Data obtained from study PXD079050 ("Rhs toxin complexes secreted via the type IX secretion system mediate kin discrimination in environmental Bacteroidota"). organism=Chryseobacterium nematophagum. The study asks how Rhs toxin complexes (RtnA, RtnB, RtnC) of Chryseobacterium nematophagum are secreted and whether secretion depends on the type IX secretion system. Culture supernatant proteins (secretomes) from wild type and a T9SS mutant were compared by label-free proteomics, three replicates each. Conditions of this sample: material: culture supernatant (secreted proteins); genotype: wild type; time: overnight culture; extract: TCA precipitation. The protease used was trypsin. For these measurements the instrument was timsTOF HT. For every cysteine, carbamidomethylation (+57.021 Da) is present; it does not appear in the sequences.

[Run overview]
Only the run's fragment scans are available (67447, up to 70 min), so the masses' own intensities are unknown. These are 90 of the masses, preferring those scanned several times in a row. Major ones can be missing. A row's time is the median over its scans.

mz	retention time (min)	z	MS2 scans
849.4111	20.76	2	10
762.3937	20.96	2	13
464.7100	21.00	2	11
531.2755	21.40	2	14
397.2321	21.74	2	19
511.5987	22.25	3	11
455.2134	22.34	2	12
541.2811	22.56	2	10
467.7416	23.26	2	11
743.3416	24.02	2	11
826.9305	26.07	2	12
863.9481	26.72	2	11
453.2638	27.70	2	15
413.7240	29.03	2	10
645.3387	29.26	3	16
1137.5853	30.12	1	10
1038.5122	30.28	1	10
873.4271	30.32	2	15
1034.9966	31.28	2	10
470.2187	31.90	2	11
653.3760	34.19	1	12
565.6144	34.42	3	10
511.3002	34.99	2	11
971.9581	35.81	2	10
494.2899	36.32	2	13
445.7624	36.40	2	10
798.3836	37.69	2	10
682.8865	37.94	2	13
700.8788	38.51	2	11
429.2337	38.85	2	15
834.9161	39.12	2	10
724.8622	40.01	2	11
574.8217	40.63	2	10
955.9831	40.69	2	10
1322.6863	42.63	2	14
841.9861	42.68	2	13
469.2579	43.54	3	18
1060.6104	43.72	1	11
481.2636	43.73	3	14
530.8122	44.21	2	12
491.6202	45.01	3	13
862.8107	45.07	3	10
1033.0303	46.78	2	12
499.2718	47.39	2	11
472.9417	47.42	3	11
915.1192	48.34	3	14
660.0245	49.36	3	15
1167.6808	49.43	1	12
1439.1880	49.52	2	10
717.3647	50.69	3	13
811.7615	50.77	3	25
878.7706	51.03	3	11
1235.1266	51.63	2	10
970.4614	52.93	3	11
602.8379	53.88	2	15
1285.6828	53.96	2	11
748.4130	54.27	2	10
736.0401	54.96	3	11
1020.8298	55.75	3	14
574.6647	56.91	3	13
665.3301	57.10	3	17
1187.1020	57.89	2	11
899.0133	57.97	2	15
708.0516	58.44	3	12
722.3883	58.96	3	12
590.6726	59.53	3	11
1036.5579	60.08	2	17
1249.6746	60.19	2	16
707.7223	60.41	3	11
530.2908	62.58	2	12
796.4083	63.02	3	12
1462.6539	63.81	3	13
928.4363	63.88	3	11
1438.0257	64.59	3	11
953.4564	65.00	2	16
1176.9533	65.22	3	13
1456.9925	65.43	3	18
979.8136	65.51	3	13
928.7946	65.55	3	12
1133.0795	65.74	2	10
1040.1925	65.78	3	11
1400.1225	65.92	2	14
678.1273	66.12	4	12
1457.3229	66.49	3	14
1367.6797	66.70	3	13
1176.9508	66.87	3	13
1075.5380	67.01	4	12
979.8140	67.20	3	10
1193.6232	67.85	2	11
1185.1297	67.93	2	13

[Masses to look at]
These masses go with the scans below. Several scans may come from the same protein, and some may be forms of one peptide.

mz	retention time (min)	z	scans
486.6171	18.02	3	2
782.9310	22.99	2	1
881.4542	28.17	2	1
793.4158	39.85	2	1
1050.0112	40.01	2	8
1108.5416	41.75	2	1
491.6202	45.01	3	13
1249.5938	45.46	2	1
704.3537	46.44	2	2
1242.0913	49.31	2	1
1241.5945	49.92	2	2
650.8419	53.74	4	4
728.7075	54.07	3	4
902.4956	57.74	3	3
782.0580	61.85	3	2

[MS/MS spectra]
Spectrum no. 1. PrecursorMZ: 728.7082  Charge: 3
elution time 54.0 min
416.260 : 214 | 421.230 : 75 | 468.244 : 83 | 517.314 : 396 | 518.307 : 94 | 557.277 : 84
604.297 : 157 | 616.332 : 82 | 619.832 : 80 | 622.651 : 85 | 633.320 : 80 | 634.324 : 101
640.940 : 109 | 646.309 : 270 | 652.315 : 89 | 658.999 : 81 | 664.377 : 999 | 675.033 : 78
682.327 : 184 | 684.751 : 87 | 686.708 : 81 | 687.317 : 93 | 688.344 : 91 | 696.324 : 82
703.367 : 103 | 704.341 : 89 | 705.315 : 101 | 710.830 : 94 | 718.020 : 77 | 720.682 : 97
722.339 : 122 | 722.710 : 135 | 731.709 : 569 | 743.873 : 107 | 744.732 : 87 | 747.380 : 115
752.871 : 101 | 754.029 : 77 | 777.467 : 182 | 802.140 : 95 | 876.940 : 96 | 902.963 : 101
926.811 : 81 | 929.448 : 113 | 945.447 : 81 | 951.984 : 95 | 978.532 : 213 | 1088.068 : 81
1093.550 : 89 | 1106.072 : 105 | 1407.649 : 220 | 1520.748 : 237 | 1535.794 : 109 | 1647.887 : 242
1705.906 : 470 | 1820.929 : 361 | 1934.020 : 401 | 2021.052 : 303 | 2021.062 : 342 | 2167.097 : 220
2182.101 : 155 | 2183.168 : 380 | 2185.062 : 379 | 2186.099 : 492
Annotated peaks: y4 at 416.260 | y5 +T at 517.314 | y6 +F at 664.377 | y7 +I at 777.467 | y9 +SN at 978.532 | y10 +D at 1093.550 | y13 +KWQ at 1535.794 | y15 +GI at 1705.906 | y16 +D at 1820.929 | y17 +L at 1934.020 | y18 +S at 2021.052 | b12 at 1407.649 | b12 2+ at 704.341 | b13 +I at 1520.748 | p-H2O 3+ at 722.710
Likeliest peptide: YSLDGIKWQDSNIFTGLAR
P(correct): 99%
From: L-type lectin-like domain-containing protein (D1632_03300, A0A3M7LE36)

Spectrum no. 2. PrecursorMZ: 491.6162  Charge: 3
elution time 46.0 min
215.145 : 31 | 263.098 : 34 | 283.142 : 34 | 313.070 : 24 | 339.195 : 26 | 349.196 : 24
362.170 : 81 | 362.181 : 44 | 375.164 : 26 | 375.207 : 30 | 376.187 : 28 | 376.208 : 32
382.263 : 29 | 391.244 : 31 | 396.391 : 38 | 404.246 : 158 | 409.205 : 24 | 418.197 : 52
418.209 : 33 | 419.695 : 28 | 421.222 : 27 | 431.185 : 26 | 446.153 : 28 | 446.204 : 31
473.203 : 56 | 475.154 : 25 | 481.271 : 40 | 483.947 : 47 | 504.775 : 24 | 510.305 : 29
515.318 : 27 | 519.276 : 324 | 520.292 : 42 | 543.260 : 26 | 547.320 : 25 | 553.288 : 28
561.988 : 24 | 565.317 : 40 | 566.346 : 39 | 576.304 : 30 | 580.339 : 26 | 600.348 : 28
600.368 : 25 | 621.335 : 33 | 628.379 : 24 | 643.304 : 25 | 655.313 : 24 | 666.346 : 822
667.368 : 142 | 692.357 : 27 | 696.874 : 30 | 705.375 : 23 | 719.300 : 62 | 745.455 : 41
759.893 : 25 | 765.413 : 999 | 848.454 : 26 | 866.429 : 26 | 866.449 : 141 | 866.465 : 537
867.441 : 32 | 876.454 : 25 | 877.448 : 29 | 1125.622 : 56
Annotated peaks: no ion series assigned
Likeliest peptide: no confident match
Some peaks fit a peptide that may have been co-isolated: LTVFDISGK (2+), giving y5 at 519.276 | b5 at 576.304 | y6 at 666.346 | y7 at 765.413 | y8 at 866.465

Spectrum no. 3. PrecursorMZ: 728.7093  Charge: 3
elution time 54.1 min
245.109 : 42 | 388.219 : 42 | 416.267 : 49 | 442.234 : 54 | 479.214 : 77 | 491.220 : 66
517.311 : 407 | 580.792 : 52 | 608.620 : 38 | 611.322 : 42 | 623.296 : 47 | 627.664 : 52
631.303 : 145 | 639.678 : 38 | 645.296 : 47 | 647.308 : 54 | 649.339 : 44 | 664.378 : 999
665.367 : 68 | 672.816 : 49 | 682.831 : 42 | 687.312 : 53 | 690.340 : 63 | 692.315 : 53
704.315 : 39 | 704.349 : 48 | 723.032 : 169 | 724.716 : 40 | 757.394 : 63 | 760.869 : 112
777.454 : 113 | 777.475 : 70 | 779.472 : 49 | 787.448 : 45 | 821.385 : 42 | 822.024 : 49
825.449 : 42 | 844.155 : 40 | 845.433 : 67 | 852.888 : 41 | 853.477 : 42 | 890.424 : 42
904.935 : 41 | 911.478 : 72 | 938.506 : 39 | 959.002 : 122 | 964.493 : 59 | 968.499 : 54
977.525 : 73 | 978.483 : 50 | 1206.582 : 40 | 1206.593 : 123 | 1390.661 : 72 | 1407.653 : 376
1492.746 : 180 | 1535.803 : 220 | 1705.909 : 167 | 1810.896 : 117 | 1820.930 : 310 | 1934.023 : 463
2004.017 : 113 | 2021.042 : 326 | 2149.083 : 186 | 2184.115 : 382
The same precursor as scan 1 and at about the same time. Shared peaks include scan 1's y5, y6, y7, y13, y15, y16, y17 and y18.
Annotated peaks: y4 at 416.267 | y5 +T at 517.311 | y6 +F at 664.378 | y7 +I at 777.454 | y11 2+ at 611.322 | y12 2+ +W at 704.349 | y13 +K at 1535.803 | y15 +GI at 1705.909 | y16 +D at 1820.930 | y17 +L at 1934.023 | y18 +S at 2021.042 | b4 at 479.214 | b10 at 1206.582 | b11 2+ +S at 647.308 | b12 +N at 1407.653 | b13 2+ +I at 760.869 | y12-NH3 at 1390.661 | y17-NH3 2+ at 959.002 | y18-NH3 at 2004.017 | b6-H2O at 631.303 | b16-NH3 2+ at 904.935 | p-NH3 3+ at 723.032 | p at 2184.115
Likeliest peptide: YSLDGIKWQDSNIFTGLAR
P(correct): 99%
From: L-type lectin-like domain-containing protein (D1632_03300, A0A3M7LE36)

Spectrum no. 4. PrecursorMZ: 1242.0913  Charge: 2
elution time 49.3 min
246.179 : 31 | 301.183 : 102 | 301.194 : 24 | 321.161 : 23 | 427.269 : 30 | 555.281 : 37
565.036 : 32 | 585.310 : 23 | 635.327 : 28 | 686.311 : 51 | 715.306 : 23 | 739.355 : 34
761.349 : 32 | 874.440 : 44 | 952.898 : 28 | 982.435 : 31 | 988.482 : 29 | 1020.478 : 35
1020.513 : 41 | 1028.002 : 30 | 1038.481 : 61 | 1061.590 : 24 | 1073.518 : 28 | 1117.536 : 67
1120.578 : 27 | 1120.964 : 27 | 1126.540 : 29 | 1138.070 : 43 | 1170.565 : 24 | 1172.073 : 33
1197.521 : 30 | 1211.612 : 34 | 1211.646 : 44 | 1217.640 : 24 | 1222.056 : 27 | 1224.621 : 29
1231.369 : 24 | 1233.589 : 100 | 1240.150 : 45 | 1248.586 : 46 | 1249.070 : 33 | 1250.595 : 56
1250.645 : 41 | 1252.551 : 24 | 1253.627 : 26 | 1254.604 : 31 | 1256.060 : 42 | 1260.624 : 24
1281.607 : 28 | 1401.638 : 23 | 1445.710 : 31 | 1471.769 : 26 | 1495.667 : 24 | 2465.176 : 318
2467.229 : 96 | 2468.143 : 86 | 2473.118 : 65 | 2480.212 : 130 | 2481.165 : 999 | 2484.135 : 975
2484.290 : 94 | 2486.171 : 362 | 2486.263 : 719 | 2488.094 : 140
Annotated peaks: no ion series assigned
Likeliest peptide: none found

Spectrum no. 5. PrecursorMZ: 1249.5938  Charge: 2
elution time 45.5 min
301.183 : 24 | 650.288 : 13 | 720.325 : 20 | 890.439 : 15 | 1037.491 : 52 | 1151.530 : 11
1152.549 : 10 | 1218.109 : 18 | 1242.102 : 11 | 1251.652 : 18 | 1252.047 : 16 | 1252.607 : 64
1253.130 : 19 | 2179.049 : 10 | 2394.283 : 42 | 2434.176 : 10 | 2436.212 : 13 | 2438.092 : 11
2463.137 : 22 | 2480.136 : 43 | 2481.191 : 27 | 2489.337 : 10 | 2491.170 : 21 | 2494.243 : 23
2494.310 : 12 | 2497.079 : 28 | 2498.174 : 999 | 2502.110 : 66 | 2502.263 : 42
Annotated peaks: y3 +PGK at 301.183 | y10 at 1037.491 | y11 +N at 1151.530 | y21 at 2179.049 | b7 at 720.325 | b9 +GI at 890.439 | p at 2498.174
Likeliest peptide: TM(ox)ADLTAGINEITNPSNYSSTPGK
P(correct): 90%
From: L-type lectin-like domain-containing protein (D1632_03300, A0A3M7LE36)

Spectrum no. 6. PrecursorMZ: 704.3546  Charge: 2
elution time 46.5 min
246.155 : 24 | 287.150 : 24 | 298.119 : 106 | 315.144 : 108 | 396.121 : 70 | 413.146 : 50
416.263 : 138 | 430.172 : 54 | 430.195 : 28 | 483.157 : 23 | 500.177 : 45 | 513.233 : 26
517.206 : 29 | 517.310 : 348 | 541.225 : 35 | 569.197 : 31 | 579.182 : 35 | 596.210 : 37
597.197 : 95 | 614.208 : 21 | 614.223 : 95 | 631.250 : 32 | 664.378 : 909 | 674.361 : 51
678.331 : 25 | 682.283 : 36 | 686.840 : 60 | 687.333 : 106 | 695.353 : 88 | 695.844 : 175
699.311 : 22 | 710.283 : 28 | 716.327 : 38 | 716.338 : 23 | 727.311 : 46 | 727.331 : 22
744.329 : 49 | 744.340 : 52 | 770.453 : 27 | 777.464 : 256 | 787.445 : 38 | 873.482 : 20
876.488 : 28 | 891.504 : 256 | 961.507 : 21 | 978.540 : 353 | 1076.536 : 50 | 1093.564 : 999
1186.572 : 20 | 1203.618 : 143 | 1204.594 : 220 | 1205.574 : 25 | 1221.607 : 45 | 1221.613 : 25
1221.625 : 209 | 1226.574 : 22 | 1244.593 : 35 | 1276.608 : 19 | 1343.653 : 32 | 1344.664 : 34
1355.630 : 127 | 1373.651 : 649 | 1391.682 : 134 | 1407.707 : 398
Compared with scan 1, this peptide measures about 776.41 Da lighter. Shared peaks include that scan's y4, y5, y6, y7, y9 and y10. Moved by the same mass: that scan's b12 to 631.250 (b5 here), b13 to 744.329 (b6 here).
Annotated peaks: y2 +AR at 246.155 | y4 +GL at 416.263 | y5 +T at 517.310 | y6 +F at 664.378 | y7 +I at 777.464 | y8 +N at 891.504 | y9 +S at 978.540 | y10 +D at 1093.564 | y11 +Q at 1221.625 | b2 +WQ at 315.144 | b3 +D at 430.172 | b4 +S at 517.206 | b5 +N at 631.250 | b6 +I at 744.329 | y9-NH3 at 961.507 | y10-NH3 at 1076.536 | y11-H2O at 1203.618 | y11-NH3 at 1204.594 | b2-NH3 at 298.119 | b3-NH3 at 413.146 | b4-NH3 at 500.177 | b5-NH3 at 614.223 | b6-NH3 at 727.311 | a2 at 287.150 | a6 at 716.338 | p-H2O 2+ at 695.353 | p-NH3 2+ at 695.844 | p at 1407.707 | int(DSNI) at 430.195
Likeliest peptide: WQDSNIFTGLAR
P(correct): 99%
From: L-type lectin-like domain-containing protein (D1632_03300, A0A3M7LE36)

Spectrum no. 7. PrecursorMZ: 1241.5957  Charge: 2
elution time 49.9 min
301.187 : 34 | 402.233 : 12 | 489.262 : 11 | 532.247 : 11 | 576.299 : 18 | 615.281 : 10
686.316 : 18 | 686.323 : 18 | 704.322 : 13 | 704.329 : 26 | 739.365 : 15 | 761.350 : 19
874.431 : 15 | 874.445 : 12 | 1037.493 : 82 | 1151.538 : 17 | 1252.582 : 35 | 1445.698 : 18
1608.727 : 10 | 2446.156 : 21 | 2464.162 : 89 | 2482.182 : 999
Compared with scan 5, the neutral mass is about 16.00 Da lighter. The peaks in common include that scan's y3, y10 and y11. Shifted by that mass: scan 5's b7 to 704.329, b9 to 874.431.
Annotated peaks: y3 +PGK at 301.187 | y4 +T at 402.233 | y5 +S at 489.262 | y6 +S at 576.299 | y7 +Y at 739.365 | y10 +PSN at 1037.493 | y11 +N at 1151.538 | y12 +T at 1252.582 | b5 at 532.247 | b7 +TA at 704.329 | b8 +G at 761.350 | b9 +I at 874.431 | b14 at 1445.698 | b6-H2O at 615.281 | b7-H2O at 686.316 | p at 2482.182
Likeliest peptide: TMADLTAGINEITNPSNYSSTPGK
P(correct): 99%
From: L-type lectin-like domain-containing protein (D1632_03300, A0A3M7LE36)

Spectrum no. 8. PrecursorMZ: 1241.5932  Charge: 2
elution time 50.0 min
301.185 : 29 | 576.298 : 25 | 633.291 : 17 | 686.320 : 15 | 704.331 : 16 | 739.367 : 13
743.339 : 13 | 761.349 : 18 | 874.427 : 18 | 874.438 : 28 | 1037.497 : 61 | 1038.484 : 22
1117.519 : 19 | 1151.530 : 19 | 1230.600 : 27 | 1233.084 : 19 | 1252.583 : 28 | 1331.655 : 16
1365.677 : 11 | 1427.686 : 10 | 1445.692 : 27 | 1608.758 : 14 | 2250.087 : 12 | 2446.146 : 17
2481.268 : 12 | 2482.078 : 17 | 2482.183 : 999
Same precursor as scan 7 and at about the same time. Shared peaks include that scan's b9, b14, y3, y6, y7, y10, y11 and y12.
Annotated peaks: y3 +PGK at 301.185 | y6 +SST at 576.298 | y7 +Y at 739.367 | y10 +PSN at 1037.497 | y11 +N at 1151.530 | y12 +T at 1252.583 | y13 +I at 1365.677 | y15 +NE at 1608.758 | y22 at 2250.087 | b6 at 633.291 | b7 +A at 704.331 | b8 +G at 761.349 | b9 +I at 874.438 | b11 +NE at 1117.519 | b12 +I at 1230.600 | b13 +T at 1331.655 | b14 +N at 1445.692 | b7-H2O at 686.320 | b8-H2O at 743.339 | b14-H2O at 1427.686 | p-NH3 2+ at 1233.084 | p at 2482.183
Likeliest peptide: TMADLTAGINEITNPSNYSSTPGK
P(correct): 99%
From: L-type lectin-like domain-containing protein (D1632_03300, A0A3M7LE36)

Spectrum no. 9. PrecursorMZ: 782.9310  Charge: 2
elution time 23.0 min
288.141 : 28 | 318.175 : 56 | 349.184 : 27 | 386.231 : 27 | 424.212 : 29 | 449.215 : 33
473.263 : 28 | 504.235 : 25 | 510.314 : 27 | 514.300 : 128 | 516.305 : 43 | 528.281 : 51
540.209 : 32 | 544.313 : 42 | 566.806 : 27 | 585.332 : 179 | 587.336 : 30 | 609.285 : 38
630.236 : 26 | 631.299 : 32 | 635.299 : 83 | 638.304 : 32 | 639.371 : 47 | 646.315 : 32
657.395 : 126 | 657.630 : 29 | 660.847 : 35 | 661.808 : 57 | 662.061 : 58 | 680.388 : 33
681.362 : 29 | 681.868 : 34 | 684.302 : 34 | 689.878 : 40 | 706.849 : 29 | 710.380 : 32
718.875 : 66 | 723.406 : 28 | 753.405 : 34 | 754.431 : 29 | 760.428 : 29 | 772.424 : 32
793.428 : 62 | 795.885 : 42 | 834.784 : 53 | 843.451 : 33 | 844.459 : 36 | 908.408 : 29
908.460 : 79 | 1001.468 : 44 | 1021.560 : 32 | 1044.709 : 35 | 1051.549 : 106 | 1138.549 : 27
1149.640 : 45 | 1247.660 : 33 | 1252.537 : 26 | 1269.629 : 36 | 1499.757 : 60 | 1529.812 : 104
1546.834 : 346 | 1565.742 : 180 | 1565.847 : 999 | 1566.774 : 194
Annotated peaks: y3 +NGK at 318.175 | y5 +PV at 514.300 | y6 +A at 585.332 | y8 +AH at 793.428 | y9 +D at 908.460 | y10 +I at 1021.560 | y11 +K at 1149.640 | b5 at 544.313 | b6 +I at 657.395 | b7 +D at 772.424 | b8 +A at 843.451 | b10 +HA at 1051.549 | b12 +PV at 1247.660 | b13 2+ +N at 681.362 | y11-NH3 2+ at 566.806 | b6-H2O at 639.371 | b13 2+ 13C at 681.868 | b8 13C at 844.459
Likeliest peptide: STINKIDAHAPVNGK
P(correct): 99%
From: Serine hydrolase (D1632_05160, A0A3M7LEA2)

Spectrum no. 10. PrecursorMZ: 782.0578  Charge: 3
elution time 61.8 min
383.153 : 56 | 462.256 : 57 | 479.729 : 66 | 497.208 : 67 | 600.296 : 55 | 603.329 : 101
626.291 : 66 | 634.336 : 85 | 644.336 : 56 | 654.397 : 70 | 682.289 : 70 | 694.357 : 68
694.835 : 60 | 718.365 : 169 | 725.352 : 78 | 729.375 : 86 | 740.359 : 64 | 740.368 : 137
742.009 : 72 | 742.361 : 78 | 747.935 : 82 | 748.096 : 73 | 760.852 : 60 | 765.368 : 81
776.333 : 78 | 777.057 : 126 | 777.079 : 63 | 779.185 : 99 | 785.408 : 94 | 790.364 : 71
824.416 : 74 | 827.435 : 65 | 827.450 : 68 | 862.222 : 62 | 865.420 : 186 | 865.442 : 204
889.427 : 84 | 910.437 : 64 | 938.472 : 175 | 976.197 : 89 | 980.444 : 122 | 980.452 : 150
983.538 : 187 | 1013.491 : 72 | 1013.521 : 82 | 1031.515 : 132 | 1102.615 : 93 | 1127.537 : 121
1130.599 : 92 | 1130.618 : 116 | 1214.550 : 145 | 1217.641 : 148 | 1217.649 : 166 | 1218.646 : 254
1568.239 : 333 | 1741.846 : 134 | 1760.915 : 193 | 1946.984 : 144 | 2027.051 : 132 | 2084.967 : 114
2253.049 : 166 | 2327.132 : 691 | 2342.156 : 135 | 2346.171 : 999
Annotated peaks: y5 at 603.329 | y6 +D at 718.365 | y7 +F at 865.420 | y8 +D at 980.452 | y9 +F at 1127.537 | y10 +S at 1214.550 | b9 at 983.538 | b10 +F at 1130.618 | b11 +S at 1217.641 | b13 2+ +FD at 740.368 | b15 +FD at 1741.846 | b18 +DLD at 2084.967 | a10 at 1102.615
Likeliest peptide: LKPISDITDFSFDFDDLDLK
P(correct): 90%
From: Serine hydrolase (D1632_05160, A0A3M7LEA2)

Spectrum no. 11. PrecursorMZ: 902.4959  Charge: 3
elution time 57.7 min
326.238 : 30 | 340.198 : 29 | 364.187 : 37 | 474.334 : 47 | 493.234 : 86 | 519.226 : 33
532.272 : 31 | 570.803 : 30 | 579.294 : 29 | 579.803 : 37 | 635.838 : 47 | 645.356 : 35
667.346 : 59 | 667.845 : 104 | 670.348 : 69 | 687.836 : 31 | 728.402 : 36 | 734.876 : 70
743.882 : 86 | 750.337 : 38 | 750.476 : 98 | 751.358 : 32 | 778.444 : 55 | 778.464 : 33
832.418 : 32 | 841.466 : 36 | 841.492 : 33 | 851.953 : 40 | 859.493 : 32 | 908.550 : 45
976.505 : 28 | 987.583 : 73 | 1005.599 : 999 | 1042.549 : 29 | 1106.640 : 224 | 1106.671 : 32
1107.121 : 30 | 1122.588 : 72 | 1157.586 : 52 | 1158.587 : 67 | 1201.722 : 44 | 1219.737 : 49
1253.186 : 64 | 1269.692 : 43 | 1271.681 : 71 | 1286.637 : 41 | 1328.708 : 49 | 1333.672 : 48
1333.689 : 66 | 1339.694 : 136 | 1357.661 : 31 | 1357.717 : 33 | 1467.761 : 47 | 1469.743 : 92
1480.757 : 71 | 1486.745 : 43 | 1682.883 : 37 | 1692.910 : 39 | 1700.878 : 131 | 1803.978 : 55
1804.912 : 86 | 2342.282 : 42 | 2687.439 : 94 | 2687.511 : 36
Annotated peaks: no ion series assigned
Likeliest peptide: none found
Some peaks fit a peptide that may have been co-isolated: SIYQPNKPIDISELTPGTYILTIK (3+), giving b3 at 364.187 | y6 at 750.476 | y8 at 908.550 | y9 at 1005.599 | y10 at 1106.640 | y11 at 1219.737 | b11 at 1269.692

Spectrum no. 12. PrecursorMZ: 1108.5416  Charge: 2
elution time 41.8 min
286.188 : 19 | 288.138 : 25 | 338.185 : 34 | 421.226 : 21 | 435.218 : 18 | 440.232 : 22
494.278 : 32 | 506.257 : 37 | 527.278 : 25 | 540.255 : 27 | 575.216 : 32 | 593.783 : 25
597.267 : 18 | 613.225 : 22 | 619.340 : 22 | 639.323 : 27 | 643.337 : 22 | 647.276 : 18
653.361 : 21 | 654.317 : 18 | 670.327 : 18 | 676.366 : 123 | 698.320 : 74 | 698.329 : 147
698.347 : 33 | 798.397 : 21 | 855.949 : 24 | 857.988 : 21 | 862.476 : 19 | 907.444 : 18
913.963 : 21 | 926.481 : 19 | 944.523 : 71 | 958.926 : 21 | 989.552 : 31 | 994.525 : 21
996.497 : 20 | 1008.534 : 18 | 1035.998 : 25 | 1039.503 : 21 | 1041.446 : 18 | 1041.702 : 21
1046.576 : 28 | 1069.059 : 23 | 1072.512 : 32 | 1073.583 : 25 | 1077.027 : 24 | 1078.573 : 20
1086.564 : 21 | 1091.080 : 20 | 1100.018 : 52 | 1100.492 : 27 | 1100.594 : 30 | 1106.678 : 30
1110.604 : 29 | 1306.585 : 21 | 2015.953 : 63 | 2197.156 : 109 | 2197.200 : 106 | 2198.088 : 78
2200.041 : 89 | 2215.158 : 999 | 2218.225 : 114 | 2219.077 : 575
Annotated peaks: y4 at 435.218 | y5 +A at 506.257 | y6 +I at 619.340 | y7 +G at 676.366 | y10 +TLV at 989.552 | y19 at 2015.953 | b3 +SLH at 338.185 | b6 +TMQ at 698.329 | b9 +PMD at 1041.446 | b4-H2O at 421.226 | p-NH3 2+ at 1100.018
Likeliest peptide: SLHTMQPMDDATLVGIASNSK
P(correct): 90%
From: Serine hydrolase (D1632_05160, A0A3M7LEA2)

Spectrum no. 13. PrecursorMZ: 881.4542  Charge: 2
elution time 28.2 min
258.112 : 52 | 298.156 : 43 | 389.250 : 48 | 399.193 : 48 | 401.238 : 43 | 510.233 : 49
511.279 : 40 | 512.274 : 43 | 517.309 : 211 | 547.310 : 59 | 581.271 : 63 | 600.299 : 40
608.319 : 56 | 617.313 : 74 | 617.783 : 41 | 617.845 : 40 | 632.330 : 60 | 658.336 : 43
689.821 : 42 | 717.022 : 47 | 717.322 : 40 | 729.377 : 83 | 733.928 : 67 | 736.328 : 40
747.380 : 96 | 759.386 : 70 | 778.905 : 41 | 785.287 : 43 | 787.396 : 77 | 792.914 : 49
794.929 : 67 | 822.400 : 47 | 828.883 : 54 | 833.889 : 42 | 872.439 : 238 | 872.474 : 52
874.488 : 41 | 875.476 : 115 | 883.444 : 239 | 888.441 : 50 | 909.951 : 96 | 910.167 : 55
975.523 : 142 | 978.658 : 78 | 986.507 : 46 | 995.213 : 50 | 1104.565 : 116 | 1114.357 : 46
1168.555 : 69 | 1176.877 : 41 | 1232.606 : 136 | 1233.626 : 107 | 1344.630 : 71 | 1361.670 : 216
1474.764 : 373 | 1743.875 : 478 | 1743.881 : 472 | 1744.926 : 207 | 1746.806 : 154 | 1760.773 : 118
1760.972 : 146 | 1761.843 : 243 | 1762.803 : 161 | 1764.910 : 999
Annotated peaks: y3 +ITR at 389.250 | y4 +Q at 517.309 | y5 +D at 632.330 | y7 +KN at 874.488 | y8 +T at 975.523 | y9 +E at 1104.565 | y10 +Q at 1232.606 | y11 +E at 1361.670 | y12 +I at 1474.764 | b4 at 401.238 | b6 +EQ at 658.336 | b7 +E at 787.396 | b8 +T at 888.441 | y11-NH3 at 1344.630 | y12-NH3 2+ at 729.377 | b5-H2O at 512.274 | a7 at 759.386 | p-H2O 2+ at 872.439
Likeliest peptide: SSIIEQETKNDQITR
P(correct): 99%
From: Tetratricopeptide repeat protein (D1632_01315, A0A3M7LGI4)

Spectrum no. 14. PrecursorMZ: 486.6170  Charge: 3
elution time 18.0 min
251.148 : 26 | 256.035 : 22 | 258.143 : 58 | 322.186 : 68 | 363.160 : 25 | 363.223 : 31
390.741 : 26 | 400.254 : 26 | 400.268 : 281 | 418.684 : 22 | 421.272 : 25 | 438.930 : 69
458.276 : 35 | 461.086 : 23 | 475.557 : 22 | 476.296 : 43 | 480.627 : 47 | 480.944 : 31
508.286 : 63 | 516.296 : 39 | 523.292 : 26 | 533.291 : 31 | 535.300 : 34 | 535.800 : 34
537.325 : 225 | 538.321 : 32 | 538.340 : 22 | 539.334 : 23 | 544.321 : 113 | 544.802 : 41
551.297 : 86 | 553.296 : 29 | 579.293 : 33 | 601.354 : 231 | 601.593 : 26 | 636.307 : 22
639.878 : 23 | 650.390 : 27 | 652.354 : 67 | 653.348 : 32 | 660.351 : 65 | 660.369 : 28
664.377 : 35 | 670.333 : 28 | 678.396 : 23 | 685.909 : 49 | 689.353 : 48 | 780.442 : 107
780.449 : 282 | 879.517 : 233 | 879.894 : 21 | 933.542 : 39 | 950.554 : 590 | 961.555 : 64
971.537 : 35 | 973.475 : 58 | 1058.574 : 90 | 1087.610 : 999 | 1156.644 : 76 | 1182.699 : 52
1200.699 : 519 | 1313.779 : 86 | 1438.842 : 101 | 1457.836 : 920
Annotated peaks: y3 +PKR at 400.268 | y4 +H at 537.325 | y5 +D at 652.354 | y6 +K at 780.449 | y7 +V at 879.517 | y8 +A at 950.554 | y9 +H at 1087.610 | y10 +I at 1200.699 | y11 +I at 1313.779 | y12 2+ +G at 685.909 | b3 +SGI at 258.143 | b5 +IH at 508.286 | b7 +AV at 678.396 | b10 +KDH at 1058.574 | y9-H2O 2+ at 535.300 | y9-NH3 2+ at 535.800 | y10-H2O at 1182.699 | p-NH3 3+ at 480.944 | p at 1457.836 | int(IHA) at 322.186
Likeliest peptide: SGIIHAVKDHPKR
P(correct): 99%
From: Prephenate dehydrogenase (D1631_13615, A0A3M7TIQ2)

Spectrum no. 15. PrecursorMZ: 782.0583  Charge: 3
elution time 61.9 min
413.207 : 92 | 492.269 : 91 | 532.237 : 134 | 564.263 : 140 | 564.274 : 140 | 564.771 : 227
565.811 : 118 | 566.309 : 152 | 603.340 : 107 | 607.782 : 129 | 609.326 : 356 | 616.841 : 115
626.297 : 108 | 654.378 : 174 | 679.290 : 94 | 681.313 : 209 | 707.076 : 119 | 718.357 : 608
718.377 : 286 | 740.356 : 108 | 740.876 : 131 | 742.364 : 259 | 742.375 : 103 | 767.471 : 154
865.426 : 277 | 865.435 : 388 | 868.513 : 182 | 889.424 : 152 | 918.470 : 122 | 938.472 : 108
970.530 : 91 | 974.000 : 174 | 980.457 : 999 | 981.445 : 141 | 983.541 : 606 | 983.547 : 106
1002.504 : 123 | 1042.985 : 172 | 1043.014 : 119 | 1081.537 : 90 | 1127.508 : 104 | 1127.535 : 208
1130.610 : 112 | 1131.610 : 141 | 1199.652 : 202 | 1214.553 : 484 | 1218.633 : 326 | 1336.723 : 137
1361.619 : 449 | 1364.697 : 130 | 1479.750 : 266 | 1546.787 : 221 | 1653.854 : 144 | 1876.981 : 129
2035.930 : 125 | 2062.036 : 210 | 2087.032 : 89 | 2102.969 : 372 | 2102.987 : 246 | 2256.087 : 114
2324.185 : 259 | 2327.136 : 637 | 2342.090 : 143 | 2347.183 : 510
Same precursor as scan 10 and at about the same time. The peaks in common include that scan's b9, b10, y5, y6, y7, y8, y9 and y10.
Annotated peaks: y5 at 603.340 | y6 +D at 718.357 | y7 +F at 865.426 | y8 +D at 980.457 | y9 +F at 1127.535 | y9 2+ at 564.263 | y10 +S at 1214.553 | y10 2+ at 607.782 | y11 +F at 1361.619 | y11 2+ at 681.313 | y18 at 2102.987 | b6 at 654.378 | b7 +I at 767.471 | b8 +T at 868.513 | b9 +D at 983.541 | b9 2+ at 492.269 | b10 +F at 1130.610 | b10 2+ at 565.811 | b11 2+ +S at 609.326 | b12 +F at 1364.697 | b13 +D at 1479.750 | b18 2+ at 1042.985 | b11-H2O at 1199.652 | a12 at 1336.723 | b10 2+ 13C at 566.309 | b10 13C at 1131.610
Likeliest peptide: LKPISDITDFSFDFDDLDLK
P(correct): 99%
From: Serine hydrolase (D1632_05160, A0A3M7LEA2)

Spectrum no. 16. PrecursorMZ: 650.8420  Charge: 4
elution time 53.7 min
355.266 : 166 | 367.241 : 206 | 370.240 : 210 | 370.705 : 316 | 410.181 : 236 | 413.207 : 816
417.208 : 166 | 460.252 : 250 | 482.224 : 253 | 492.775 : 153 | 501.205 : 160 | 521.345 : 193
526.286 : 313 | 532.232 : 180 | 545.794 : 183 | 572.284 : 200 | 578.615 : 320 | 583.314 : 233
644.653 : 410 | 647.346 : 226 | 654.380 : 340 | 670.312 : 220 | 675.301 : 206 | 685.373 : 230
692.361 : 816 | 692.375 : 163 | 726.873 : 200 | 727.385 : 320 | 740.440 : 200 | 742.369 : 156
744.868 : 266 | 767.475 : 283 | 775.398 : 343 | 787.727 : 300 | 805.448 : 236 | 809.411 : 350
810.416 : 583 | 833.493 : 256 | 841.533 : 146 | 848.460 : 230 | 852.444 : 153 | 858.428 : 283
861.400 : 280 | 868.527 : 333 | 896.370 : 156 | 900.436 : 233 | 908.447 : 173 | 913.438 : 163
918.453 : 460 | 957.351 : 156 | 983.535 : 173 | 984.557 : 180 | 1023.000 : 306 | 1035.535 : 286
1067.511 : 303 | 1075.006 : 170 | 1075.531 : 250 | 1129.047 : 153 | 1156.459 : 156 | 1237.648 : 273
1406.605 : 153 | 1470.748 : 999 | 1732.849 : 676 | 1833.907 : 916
Compared with scan 15, this peptide measures about 256.19 Da heavier. The peaks in common include that scan's b6, b7, b8 and b9. Moved by the same mass, divided by the ion's charge: that scan's y9 2+ to 692.361 (y11 2+ here), y10 to 1470.748 (y12 here), y11 2+ to 809.411 (y13 2+ here).
Annotated peaks: y11 2+ at 692.361 | y12 +S at 1470.748 | y13 2+ +F at 809.411 | y14 +D at 1732.849 | y15 +T at 1833.907 | y18 2+ +SDI at 1075.006 | b6 at 654.380 | b7 +I at 767.475 | b8 +T at 868.527 | b9 +D at 983.535 | y12-H2O 2+ at 726.873 | y14-NH3 2+ at 858.428 | y15-H2O 2+ at 908.447 | y17-NH3 2+ at 1023.000 | b5-H2O at 521.345 | int(PISDI) at 526.286
Likeliest peptide: LKPISDITDFSFDFDDLDLKKK
P(correct): 90%
From: Serine hydrolase (D1632_05160, A0A3M7LEA2)

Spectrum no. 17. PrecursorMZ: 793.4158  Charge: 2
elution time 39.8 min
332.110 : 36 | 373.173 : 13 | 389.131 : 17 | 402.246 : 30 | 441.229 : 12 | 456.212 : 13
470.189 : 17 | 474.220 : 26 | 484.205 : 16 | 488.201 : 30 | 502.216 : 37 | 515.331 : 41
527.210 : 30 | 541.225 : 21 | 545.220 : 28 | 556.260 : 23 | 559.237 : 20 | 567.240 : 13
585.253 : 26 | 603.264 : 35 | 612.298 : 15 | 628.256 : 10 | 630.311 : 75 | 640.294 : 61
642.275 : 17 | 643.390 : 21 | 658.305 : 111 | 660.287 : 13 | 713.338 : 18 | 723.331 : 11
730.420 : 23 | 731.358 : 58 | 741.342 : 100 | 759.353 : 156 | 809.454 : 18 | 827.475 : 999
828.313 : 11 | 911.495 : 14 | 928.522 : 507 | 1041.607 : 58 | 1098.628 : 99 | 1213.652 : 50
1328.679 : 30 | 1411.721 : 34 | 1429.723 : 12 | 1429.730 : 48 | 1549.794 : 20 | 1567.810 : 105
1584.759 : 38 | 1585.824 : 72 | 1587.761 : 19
Annotated peaks: no ion series assigned
Likeliest peptide: not identified

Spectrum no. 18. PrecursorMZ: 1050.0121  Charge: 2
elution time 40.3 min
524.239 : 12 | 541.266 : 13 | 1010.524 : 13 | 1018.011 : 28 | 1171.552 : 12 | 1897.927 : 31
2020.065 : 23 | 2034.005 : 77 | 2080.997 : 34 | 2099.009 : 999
Annotated peaks: no ion series assigned
Likeliest peptide: no confident match

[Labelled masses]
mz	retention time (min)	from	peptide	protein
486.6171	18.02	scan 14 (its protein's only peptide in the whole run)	SGIIHAVKDHPKR	Prephenate dehydrogenase (A0A3M7TIQ2) (rests on one peptide)
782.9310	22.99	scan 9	STINKIDAHAPVNGK	Serine hydrolase (A0A3M7LEA2)
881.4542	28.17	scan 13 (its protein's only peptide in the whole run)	SSIIEQETKNDQITR	Tetratricopeptide repeat protein (A0A3M7LGI4) (rests on one peptide)
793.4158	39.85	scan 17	unassigned	-
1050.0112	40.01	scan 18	unassigned	-
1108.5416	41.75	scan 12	SLHTMQPMDDATLVGIASNSK	Serine hydrolase (A0A3M7LEA2)
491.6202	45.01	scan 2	unassigned	-
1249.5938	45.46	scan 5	TM(ox)ADLTAGINEITNPSNYSSTPGK	L-type lectin-like domain-containing protein (A0A3M7LE36)
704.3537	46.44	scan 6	WQDSNIFTGLAR	L-type lectin-like domain-containing protein (A0A3M7LE36)
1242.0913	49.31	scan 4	unassigned	-
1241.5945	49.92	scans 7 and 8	TMADLTAGINEITNPSNYSSTPGK	L-type lectin-like domain-containing protein (A0A3M7LE36)
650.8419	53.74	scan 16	LKPISDITDFSFDFDDLDLKKK	Serine hydrolase (A0A3M7LEA2)
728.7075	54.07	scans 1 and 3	YSLDGIKWQDSNIFTGLAR	L-type lectin-like domain-containing protein (A0A3M7LE36)
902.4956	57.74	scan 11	unassigned	-
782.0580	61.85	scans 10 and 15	LKPISDITDFSFDFDDLDLK	Serine hydrolase (A0A3M7LEA2)

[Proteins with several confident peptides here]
- Scans 1, 3, 5, 6, 7 and 8: 3 peptides of L-type lectin-like domain-containing protein (D1632_03300, A0A3M7LE36). These scans cover residues 384-407 and 615-633 of its 749 residues.
- Scans 9, 10, 12, 15 and 16: 4 peptides of Serine hydrolase (D1632_05160, A0A3M7LEA2). These scans cover residues 62-82, 220-234 and 493-514 of its 514 residues.